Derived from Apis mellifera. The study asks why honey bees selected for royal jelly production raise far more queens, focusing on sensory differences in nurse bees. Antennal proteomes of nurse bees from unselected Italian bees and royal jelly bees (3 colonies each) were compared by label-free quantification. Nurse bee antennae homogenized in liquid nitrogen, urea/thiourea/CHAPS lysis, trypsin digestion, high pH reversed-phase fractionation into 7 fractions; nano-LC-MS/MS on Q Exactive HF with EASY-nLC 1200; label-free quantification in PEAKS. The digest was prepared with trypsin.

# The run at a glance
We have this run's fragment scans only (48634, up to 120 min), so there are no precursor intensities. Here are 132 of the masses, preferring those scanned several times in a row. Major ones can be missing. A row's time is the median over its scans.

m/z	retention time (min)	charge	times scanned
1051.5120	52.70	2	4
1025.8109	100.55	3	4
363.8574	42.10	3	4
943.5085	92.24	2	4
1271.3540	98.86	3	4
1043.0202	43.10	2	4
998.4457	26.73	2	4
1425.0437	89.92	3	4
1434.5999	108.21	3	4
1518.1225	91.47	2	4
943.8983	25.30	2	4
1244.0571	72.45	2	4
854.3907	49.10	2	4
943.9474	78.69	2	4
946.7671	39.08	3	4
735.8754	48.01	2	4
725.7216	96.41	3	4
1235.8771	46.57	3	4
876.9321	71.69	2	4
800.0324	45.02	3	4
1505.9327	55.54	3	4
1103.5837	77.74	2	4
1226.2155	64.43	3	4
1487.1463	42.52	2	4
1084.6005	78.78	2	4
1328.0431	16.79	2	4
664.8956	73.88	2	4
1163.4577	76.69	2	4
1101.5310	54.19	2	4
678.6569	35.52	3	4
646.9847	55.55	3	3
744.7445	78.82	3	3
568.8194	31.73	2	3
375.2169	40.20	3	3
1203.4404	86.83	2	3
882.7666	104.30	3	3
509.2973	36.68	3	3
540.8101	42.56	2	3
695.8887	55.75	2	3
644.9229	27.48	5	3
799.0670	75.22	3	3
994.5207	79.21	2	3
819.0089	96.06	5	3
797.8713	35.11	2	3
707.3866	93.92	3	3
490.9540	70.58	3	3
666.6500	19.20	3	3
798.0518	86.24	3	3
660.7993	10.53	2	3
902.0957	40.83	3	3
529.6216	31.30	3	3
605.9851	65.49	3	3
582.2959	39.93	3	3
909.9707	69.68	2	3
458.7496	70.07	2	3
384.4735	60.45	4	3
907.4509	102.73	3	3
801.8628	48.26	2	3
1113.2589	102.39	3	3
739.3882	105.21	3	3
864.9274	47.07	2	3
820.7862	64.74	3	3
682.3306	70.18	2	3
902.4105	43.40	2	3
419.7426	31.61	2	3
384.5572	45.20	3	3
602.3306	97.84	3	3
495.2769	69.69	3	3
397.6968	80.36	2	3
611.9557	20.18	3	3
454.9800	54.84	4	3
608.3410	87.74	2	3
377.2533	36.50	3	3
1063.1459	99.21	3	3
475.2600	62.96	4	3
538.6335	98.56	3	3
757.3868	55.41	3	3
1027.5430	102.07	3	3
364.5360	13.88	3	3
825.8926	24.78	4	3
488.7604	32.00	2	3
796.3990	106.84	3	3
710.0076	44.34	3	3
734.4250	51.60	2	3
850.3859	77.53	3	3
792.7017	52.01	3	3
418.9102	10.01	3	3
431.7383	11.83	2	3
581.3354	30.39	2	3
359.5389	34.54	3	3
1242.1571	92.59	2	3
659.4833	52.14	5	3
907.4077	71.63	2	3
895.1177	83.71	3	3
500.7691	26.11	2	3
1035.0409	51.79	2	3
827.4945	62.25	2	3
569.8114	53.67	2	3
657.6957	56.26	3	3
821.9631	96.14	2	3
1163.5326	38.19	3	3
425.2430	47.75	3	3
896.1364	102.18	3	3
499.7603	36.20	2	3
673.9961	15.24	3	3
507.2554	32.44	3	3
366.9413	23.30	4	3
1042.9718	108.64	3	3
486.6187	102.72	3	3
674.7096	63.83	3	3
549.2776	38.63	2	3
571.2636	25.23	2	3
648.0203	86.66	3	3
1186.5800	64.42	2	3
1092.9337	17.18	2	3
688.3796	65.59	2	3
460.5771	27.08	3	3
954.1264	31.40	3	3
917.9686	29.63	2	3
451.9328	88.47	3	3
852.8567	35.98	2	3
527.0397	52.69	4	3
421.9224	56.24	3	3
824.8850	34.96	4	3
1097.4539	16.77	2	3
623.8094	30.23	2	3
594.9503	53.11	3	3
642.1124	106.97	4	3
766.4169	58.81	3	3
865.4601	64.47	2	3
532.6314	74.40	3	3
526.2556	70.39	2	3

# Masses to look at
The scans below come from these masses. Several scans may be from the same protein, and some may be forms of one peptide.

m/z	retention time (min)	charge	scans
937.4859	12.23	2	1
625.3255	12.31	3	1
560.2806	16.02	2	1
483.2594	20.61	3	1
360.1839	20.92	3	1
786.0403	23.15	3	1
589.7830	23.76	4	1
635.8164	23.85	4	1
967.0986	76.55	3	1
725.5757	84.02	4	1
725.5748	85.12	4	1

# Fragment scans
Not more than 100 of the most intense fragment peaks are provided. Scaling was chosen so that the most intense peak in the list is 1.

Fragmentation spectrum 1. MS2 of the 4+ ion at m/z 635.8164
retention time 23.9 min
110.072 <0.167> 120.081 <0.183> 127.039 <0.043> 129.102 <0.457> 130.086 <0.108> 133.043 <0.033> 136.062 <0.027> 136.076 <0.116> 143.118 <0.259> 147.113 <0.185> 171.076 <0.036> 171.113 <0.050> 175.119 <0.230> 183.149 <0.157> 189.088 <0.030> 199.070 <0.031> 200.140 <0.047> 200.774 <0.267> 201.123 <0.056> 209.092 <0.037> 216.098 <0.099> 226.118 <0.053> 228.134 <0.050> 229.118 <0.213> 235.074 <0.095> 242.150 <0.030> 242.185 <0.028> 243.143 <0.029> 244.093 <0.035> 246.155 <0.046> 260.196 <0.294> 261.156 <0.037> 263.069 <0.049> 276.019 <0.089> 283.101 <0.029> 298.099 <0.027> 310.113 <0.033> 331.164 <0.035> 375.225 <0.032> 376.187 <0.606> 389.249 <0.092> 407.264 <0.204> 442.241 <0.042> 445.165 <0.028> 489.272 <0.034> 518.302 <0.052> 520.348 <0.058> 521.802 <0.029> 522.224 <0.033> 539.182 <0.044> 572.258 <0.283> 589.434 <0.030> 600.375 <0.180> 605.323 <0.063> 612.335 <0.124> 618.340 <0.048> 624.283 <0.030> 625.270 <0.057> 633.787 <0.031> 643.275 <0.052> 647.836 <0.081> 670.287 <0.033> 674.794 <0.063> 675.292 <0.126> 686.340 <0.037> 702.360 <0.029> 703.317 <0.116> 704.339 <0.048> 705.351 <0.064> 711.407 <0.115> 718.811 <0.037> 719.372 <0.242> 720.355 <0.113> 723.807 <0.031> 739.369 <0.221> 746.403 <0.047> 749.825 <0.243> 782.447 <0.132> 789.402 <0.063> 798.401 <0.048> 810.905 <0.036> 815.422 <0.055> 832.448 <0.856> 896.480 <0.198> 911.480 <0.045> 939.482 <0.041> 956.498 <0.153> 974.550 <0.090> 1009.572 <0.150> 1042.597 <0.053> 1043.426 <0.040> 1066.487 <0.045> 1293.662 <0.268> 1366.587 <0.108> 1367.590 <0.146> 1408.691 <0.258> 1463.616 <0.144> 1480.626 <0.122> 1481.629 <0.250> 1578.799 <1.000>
Peptide matches:
- DGHNDKVNTNTSTNPIINSENKK (prob. 0.90)
Fragment matches: 147.113 (y1), 389.249 (y3), 605.323 (y5), 719.372 (y6), 832.448 (y7), 1042.597 (y9), 521.802 (y9++), 310.113 (b3), 539.182 (b5), 749.825 (b14++), 129.102 (y1-H2O), 130.086 (y1-NH3), 815.422 (y7-NH3), 1366.587 (b13-H2O), 1367.590 (b13-NH3), 1480.626 (b14-H2O), 1481.629 (b14-NH3), 445.165 (internal NSEN), 110.072 (immonium H)

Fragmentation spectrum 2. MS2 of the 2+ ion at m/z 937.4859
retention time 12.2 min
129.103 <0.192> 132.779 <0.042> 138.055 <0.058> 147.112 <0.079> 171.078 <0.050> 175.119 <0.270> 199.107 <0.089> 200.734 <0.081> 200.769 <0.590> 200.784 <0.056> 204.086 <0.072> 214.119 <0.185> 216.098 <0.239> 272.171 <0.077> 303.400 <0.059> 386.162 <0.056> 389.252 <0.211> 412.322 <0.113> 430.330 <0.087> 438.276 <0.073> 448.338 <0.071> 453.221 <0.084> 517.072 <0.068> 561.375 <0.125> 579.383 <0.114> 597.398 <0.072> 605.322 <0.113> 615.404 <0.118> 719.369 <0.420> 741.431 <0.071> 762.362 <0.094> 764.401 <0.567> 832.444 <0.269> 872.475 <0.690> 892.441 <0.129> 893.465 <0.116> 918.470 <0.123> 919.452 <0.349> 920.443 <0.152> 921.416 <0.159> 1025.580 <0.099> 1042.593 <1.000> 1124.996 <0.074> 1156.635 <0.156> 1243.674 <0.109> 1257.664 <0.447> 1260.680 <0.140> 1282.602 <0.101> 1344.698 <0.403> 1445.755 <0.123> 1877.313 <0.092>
Compared with scan 1, this peptide measures about 666.28 Da lighter. The peaks in common include that scan's y1, y3, y5, y6, y7 and y9.
Peptide matches:
- VNTNTSTNPIINSENKK (prob. 0.99)
Fragment matches: 147.112 (y1), 389.252 (y3), 605.322 (y5), 719.369 (y6), 832.444 (y7), 1042.593 (y9), 1156.635 (y10), 1257.664 (y11), 1344.698 (y12), 1445.755 (y13), 214.119 (b2), 129.103 (y1-H2O), 1025.580 (y9-NH3)

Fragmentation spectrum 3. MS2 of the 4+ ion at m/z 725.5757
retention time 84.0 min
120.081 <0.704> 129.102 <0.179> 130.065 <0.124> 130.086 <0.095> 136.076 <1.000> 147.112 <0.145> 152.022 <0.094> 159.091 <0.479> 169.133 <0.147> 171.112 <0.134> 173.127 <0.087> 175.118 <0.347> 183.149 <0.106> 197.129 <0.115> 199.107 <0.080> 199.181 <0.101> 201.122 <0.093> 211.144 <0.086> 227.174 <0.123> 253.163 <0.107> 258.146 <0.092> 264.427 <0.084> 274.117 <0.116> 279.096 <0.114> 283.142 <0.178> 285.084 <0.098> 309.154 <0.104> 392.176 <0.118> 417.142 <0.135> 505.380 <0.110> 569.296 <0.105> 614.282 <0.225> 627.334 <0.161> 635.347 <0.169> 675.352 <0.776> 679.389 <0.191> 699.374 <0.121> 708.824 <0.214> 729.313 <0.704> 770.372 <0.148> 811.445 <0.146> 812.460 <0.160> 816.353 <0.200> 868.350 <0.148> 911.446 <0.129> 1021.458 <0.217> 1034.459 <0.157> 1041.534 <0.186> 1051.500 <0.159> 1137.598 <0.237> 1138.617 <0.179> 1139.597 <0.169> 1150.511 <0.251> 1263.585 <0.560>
Peptide matches:
- IRDGGDDSQDWDYLLEEEETKEEK (prob. 0.90)
Fragment matches: 147.112 (y1), 1021.458 (y8), 1150.511 (y9), 1263.585 (y10), 770.372 (y12++), 614.282 (b6), 729.313 (b7), 816.353 (b8), 129.102 (y1-H2O), 130.086 (y1-NH3), 258.146 (y2-H2O), 253.163 (b2-NH3), 417.142 (internal DWD), 136.076 (immonium Y), 159.091 (immonium W)

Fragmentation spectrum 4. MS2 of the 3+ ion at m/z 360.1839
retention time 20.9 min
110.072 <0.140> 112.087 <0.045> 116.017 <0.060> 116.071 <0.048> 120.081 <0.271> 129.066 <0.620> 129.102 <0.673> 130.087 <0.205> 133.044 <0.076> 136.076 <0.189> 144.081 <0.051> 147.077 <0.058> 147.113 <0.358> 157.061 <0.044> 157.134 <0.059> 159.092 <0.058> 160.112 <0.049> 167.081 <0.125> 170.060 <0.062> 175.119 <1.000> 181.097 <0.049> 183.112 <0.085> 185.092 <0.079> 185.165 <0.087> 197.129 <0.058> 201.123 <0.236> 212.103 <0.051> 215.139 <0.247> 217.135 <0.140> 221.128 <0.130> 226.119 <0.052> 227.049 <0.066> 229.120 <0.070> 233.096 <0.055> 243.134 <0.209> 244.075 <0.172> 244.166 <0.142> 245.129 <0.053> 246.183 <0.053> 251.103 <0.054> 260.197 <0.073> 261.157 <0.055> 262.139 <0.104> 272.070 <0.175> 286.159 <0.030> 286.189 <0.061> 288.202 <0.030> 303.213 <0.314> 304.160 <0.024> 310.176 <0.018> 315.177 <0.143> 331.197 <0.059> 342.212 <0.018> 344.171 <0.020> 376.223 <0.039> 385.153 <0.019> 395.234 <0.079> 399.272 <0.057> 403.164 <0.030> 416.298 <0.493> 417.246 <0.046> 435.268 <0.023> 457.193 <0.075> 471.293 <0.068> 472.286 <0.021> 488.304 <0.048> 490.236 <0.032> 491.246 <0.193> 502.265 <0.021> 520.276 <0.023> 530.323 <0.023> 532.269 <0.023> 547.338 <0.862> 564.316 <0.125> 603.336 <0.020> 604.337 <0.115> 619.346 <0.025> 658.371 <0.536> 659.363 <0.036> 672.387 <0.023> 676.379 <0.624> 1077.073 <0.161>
Peptide matches:
- EC(cam)LEMLKR (prob. 0.98)
Fragment matches: 175.119 (y1), 303.213 (y2), 416.298 (y3), 547.338 (y4), 676.379 (y5), 395.234 (y6++), 403.164 (b3), 286.189 (y2-NH3), 399.272 (y3-NH3), 658.371 (y5-H2O), 272.070 (b2-H2O), 385.153 (b3-H2O), 502.265 (internal EMLK), 112.087 (immonium R-NH3), 133.044 (immonium C(cam))

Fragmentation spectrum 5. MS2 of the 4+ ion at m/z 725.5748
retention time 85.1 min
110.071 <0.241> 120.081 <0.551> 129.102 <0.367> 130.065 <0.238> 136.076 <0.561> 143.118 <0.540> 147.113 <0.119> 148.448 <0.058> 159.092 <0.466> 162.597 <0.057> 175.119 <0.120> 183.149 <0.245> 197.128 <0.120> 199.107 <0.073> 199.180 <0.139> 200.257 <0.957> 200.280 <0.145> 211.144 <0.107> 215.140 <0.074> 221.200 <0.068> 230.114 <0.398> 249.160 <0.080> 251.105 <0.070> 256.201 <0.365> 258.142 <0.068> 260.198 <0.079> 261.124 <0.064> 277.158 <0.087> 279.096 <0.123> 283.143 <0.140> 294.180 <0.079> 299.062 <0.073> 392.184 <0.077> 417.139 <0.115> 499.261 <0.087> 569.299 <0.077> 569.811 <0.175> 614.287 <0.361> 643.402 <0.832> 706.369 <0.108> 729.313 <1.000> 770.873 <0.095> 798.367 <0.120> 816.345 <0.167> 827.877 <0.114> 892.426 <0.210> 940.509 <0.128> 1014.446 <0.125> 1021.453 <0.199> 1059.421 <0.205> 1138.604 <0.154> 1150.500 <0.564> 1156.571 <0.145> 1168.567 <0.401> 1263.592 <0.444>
Same precursor as scan 3. Recurring here: scan 3's b6, b7, b8, y1, y8, y9 and y10.
Peptide matches:
- IRDGGDDSQDWDYLLEEEETKEEK (prob. 0.90)
Fragment matches: 147.113 (y1), 892.426 (y7), 1021.453 (y8), 1150.500 (y9), 1263.592 (y10), 827.877 (y13++), 499.261 (b5), 614.287 (b6), 729.313 (b7), 816.345 (b8), 1059.421 (b10), 129.102 (y1-H2O), 258.142 (y2-H2O), 417.139 (internal DWD), 136.076 (immonium Y), 159.092 (immonium W)

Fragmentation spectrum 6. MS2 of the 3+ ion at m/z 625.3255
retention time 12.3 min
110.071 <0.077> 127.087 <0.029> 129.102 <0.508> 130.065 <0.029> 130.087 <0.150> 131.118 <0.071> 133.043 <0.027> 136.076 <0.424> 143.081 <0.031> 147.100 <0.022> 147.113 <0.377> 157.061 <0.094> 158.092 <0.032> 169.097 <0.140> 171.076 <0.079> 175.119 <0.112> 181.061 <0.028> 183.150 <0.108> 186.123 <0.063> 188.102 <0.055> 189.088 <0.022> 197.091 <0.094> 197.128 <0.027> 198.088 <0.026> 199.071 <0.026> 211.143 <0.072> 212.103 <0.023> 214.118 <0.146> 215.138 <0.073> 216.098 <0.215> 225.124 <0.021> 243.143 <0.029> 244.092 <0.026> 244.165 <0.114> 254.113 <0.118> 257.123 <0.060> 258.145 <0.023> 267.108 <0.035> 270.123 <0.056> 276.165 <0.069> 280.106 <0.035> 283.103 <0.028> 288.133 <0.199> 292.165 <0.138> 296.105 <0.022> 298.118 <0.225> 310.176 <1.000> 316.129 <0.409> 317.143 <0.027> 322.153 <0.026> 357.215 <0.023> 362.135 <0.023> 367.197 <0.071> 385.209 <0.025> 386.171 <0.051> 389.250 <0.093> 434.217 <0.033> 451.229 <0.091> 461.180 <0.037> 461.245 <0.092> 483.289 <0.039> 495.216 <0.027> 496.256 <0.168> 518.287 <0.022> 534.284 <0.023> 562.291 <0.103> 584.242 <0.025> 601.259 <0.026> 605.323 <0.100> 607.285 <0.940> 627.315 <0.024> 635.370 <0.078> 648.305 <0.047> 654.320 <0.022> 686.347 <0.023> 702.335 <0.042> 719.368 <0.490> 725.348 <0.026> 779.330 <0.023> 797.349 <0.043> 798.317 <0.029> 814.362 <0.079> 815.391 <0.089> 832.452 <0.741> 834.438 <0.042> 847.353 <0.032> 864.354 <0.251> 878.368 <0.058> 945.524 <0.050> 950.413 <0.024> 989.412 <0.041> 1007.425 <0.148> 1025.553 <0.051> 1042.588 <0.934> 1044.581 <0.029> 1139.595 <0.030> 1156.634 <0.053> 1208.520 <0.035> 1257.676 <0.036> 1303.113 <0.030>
The same neutral mass as scan 2, in a different charge state and at about the same time. The peaks in common include that scan's y1, y3, y5, y6, y7, y9, y10 and y11.
Peptide matches:
- VNTNTSTNPIINSENKK (prob. 0.99)
Fragment matches: 147.113 (y1), 389.250 (y3), 518.287 (y4), 605.323 (y5), 719.368 (y6), 832.452 (y7), 1042.588 (y9), 1156.634 (y10), 1257.676 (y11), 214.118 (b2), 129.102 (y1-H2O), 130.087 (y1-NH3), 702.335 (y6-NH3), 1025.553 (y9-NH3), 1139.595 (y10-NH3), 197.091 (b2-NH3), 814.362 (b8-H2O), 186.123 (a2), 317.143 (internal TNT)

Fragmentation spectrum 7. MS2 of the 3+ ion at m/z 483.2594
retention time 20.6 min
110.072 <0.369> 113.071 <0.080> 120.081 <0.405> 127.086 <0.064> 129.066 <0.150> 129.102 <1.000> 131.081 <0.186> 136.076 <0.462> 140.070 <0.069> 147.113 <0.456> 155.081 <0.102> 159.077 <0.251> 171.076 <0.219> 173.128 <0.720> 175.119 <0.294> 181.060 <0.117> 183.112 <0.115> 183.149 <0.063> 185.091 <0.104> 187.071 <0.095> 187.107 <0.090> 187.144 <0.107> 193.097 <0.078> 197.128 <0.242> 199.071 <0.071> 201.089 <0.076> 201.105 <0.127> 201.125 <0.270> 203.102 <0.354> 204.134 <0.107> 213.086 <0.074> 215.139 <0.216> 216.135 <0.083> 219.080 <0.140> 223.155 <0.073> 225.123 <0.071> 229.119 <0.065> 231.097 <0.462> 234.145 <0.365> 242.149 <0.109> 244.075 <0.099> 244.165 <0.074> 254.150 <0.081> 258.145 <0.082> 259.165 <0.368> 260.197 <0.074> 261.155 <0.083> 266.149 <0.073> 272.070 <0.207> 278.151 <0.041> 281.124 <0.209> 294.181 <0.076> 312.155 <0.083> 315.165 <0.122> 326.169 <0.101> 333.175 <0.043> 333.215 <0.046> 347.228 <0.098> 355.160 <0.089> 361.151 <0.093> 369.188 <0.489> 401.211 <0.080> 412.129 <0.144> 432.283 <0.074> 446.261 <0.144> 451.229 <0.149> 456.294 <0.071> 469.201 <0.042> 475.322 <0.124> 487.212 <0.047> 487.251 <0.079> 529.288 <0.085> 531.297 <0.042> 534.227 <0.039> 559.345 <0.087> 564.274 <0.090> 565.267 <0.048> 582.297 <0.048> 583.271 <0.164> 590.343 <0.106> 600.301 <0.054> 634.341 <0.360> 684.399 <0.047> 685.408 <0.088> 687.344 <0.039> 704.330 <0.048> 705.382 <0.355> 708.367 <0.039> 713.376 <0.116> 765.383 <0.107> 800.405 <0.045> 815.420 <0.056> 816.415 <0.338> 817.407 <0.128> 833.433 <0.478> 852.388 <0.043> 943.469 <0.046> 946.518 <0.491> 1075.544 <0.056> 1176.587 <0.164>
Peptide matches:
- ASITEIQDDKISK (prob. 0.99)
Fragment matches: 147.113 (y1), 234.145 (y2), 347.228 (y3), 475.322 (y4), 590.343 (y5), 705.382 (y6), 833.433 (y7), 946.518 (y8), 1075.544 (y9), 1176.587 (y10), 159.077 (b2), 129.102 (y1-H2O), 216.135 (y2-H2O), 815.420 (y7-H2O), 816.415 (y7-NH3), 529.288 (y9-H2O++), 254.150 (b3-H2O), 131.081 (a2), 244.165 (a3), 487.212 (internal QDDK)

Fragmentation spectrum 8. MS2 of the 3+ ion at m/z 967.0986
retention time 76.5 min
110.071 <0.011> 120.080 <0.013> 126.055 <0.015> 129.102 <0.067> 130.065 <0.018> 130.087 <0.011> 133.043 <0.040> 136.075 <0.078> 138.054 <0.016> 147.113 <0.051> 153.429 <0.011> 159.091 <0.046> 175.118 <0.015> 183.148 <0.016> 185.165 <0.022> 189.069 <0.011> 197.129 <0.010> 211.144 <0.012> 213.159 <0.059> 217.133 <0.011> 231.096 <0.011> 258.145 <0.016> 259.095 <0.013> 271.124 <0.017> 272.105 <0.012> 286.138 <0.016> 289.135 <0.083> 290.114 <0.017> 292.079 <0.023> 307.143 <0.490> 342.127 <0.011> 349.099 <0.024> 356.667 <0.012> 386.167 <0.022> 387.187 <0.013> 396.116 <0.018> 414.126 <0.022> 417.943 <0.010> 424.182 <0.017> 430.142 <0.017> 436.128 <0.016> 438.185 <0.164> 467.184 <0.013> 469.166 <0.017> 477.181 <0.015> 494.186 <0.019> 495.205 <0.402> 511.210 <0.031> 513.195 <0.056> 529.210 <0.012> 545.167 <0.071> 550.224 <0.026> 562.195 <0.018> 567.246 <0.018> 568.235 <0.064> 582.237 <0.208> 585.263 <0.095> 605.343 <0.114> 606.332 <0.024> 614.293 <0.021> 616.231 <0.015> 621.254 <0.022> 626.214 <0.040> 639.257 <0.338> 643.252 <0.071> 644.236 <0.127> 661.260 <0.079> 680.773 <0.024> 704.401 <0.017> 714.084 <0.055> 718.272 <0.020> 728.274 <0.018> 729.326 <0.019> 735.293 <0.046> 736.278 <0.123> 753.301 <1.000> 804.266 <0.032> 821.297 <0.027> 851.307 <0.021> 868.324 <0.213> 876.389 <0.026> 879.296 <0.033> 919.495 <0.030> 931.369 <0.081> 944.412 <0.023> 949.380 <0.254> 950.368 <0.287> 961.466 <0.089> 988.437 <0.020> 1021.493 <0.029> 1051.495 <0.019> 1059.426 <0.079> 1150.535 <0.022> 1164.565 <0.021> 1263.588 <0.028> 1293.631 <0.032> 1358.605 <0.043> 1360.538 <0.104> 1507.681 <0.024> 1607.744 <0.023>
Same neutral mass as scan 3, in a different charge state, but 7 min earlier. The peaks in common include that scan's b6, b7, y1 and y10.
Peptide matches:
- IRDGGDDSQDWDYLLEEEETKEEK (prob. 0.90)
Fragment matches: 147.113 (y1), 1263.588 (y10), 614.293 (b6), 729.326 (b7), 944.412 (b9), 1059.426 (b10), 1360.538 (b12), 680.773 (b12++), 129.102 (y1-H2O), 130.087 (y1-NH3), 258.145 (y2-H2O), 387.187 (y3-H2O), 567.246 (y9-NH3++), 753.301 (b13-H2O++), 136.075 (immonium Y), 159.091 (immonium W)

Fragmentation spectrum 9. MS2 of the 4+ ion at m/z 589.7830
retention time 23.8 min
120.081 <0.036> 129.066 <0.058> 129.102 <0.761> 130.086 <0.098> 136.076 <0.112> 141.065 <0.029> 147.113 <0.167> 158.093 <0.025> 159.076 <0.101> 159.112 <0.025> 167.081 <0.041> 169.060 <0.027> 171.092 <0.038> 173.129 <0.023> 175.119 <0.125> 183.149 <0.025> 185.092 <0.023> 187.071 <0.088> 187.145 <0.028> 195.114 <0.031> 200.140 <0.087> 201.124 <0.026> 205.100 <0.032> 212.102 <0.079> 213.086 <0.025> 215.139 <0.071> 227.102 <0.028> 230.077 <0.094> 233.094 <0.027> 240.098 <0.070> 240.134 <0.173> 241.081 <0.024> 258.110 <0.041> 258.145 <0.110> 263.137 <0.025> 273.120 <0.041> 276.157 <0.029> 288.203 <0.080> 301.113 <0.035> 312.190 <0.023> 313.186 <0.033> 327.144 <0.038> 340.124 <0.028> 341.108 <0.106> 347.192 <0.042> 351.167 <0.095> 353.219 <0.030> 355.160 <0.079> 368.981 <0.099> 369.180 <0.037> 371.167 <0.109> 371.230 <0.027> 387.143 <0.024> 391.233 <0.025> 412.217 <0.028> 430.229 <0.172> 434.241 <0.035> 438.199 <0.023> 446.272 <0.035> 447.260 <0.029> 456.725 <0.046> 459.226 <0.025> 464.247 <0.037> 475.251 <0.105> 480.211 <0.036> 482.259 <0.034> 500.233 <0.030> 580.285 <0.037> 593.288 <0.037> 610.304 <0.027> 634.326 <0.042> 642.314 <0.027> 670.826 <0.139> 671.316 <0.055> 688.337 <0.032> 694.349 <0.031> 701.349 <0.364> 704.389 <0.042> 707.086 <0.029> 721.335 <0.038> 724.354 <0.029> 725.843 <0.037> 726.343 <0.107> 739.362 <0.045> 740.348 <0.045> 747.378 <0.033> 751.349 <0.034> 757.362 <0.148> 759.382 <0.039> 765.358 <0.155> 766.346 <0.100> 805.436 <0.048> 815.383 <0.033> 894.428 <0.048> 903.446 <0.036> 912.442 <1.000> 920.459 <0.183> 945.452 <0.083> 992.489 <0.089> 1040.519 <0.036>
Peptide matches:
- EKIEQEMQGGDAKPNPEQAEK (prob. 0.99)
Fragment matches: 147.113 (y1), 276.157 (y2), 347.192 (y3), 475.251 (y4), 701.349 (y6), 815.383 (y7), 912.442 (y8), 456.725 (y8++), 642.314 (y12++), 670.826 (y13++), 258.145 (b2), 371.230 (b3), 757.362 (b6), 129.102 (y1-H2O), 130.086 (y1-NH3), 894.428 (y8-H2O), 725.843 (y14-H2O++), 726.343 (y14-NH3++), 240.134 (b2-H2O), 353.219 (b3-H2O), 482.259 (b4-H2O), 739.362 (b6-H2O), 740.348 (b6-NH3), 500.233 (b8-NH3++), 230.077 (internal GGD), 301.113 (internal GGDA), 355.160 (internal PEQ), 412.217 (internal DAKP), 438.199 (internal PNPE)

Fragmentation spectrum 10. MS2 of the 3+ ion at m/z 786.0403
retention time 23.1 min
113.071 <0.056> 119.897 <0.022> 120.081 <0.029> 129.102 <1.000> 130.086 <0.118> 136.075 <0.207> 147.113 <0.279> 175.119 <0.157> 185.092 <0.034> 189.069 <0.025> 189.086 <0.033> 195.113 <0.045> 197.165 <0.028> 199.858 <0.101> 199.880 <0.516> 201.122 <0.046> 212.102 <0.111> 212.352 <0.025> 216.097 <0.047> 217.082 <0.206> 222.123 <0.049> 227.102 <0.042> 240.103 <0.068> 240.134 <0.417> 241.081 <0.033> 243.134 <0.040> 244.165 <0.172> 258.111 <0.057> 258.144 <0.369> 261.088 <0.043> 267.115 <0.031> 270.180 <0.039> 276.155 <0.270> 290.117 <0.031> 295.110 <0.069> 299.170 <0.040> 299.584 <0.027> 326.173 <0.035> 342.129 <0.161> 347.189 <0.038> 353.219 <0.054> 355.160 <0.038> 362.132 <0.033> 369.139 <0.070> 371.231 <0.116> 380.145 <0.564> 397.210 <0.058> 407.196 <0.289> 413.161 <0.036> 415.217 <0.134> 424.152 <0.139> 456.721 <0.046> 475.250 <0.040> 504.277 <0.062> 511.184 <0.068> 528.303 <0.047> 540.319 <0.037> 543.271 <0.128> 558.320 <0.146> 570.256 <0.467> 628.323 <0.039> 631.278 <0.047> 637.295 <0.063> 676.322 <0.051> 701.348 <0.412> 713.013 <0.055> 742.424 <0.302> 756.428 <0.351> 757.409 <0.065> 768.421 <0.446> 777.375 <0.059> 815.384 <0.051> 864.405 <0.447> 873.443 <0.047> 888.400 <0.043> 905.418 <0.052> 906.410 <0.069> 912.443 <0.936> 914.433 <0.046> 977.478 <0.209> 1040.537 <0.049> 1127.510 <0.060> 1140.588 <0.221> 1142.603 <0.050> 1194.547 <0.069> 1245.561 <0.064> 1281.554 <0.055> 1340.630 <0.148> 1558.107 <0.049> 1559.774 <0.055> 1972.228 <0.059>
Same neutral mass as scan 9, in a different charge state. The peaks in common include that scan's y1, y2, y3, y4, y6, y7, y8 and y8++.
Peptide matches:
- EKIEQEMQGGDAKPNPEQAEK (prob. 0.99)
Fragment matches: 147.113 (y1), 276.155 (y2), 347.189 (y3), 475.250 (y4), 701.348 (y6), 815.384 (y7), 912.443 (y8), 456.721 (y8++), 1040.537 (y9), 1340.630 (y13), 258.144 (b2), 371.231 (b3), 628.323 (b5), 888.400 (b7), 1245.561 (b11), 129.102 (y1-H2O), 130.086 (y1-NH3), 240.134 (b2-H2O), 353.219 (b3-H2O), 355.160 (internal PEQ), 637.295 (internal PNPEQA)

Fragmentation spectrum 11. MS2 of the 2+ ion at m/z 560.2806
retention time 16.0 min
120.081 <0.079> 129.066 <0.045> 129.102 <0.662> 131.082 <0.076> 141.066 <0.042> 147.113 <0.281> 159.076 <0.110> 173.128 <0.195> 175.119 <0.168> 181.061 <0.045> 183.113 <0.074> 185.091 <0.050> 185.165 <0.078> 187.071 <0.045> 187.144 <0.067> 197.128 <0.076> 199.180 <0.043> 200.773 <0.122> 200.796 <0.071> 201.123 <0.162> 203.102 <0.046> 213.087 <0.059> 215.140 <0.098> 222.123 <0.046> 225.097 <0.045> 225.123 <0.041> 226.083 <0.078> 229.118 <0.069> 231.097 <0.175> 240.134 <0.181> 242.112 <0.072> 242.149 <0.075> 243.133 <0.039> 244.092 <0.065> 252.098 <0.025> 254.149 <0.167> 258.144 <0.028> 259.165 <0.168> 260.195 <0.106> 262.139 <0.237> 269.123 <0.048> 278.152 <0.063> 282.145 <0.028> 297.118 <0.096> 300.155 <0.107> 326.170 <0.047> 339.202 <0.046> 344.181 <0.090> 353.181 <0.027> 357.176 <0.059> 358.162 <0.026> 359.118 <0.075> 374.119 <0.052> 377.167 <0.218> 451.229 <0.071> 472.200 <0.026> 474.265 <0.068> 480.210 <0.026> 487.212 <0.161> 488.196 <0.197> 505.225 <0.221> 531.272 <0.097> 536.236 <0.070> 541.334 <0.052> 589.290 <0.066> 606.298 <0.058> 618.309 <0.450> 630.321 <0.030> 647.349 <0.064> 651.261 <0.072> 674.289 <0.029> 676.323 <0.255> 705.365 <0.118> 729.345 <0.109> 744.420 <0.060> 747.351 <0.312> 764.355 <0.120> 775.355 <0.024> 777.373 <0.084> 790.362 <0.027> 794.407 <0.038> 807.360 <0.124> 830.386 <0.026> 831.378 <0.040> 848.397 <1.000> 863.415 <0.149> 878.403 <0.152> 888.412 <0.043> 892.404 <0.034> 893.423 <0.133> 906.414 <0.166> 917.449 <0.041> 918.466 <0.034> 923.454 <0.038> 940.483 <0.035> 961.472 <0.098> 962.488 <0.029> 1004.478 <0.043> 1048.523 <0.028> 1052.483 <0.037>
Compared with scan 7, the neutral mass is about 328.21 Da lighter. Shared peaks include scan 7's b2 and y1. Shifted by that mass: that scan's y5 to 262.139 (y2 here), y6 to 377.167 (y3 here), y7 to 505.225 (y4 here), y8 to 618.309 (y5 here), y9 to 747.351 (y6 here).
Peptide matches:
- ASITEIQDDK (prob. 0.99)
Fragment matches: 147.113 (y1), 262.139 (y2), 377.167 (y3), 505.225 (y4), 618.309 (y5), 747.351 (y6), 848.397 (y7), 1048.523 (y9), 159.076 (b2), 129.102 (y1-H2O), 487.212 (y4-H2O), 488.196 (y4-NH3), 729.345 (y6-H2O), 830.386 (y7-H2O), 831.378 (y7-NH3), 141.066 (b2-H2O), 254.149 (b3-H2O), 131.082 (a2), 326.170 (internal ITE-H2O), 344.181 (internal ITE), 357.176 (internal IQD), 359.118 (internal QDD), 472.200 (internal IQDD)
Probably co-isolated: QNAMSDELGR, 2+, precursor 560.76. Ions: 175.119 (y1), 474.265 (y4), 589.290 (y5), 676.323 (y6), 807.360 (y7), 878.403 (y8)

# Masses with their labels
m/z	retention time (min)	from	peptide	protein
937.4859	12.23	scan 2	VNTNTSTNPIINSENKK	Uncharacterized protein LOC100188904 (A0A7M6UUQ1)
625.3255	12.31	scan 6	VNTNTSTNPIINSENKK	Uncharacterized protein LOC100188904 (A0A7M6UUQ1)
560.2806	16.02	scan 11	ASITEIQDDK	Uncharacterized protein LOC100188904 (A0A7M6UUQ1)
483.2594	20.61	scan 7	ASITEIQDDKISK	Uncharacterized protein LOC100188904 (A0A7M6UUQ1)
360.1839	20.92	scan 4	EC(cam)LEMLKR	Uncharacterized protein LOC100188904 (A0A7M6UUQ1)
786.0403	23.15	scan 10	EKIEQEMQGGDAKPNPEQAEK	Uncharacterized protein LOC100188904 (A0A7M6UUQ1)
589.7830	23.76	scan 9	EKIEQEMQGGDAKPNPEQAEK	Uncharacterized protein LOC100188904 (A0A7M6UUQ1)
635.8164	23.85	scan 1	DGHNDKVNTNTSTNPIINSENKK	Uncharacterized protein LOC100188904 (A0A7M6UUQ1)
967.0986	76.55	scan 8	IRDGGDDSQDWDYLLEEEETKEEK	Uncharacterized protein LOC100188904 (A0A7M6UUQ1)
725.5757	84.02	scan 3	IRDGGDDSQDWDYLLEEEETKEEK	Uncharacterized protein LOC100188904 (A0A7M6UUQ1)
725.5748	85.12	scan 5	IRDGGDDSQDWDYLLEEEETKEEK	Uncharacterized protein LOC100188904 (A0A7M6UUQ1)

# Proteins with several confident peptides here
- Scans 1, 2, 3, 4, 5, 6, 7, 8, 9, 10 and 11: 7 peptides of Uncharacterized protein LOC100188904 (100188904, A0A7M6UUQ1). These scans cover residues 72-92, 98-105 and 110-169 of its 171 residues.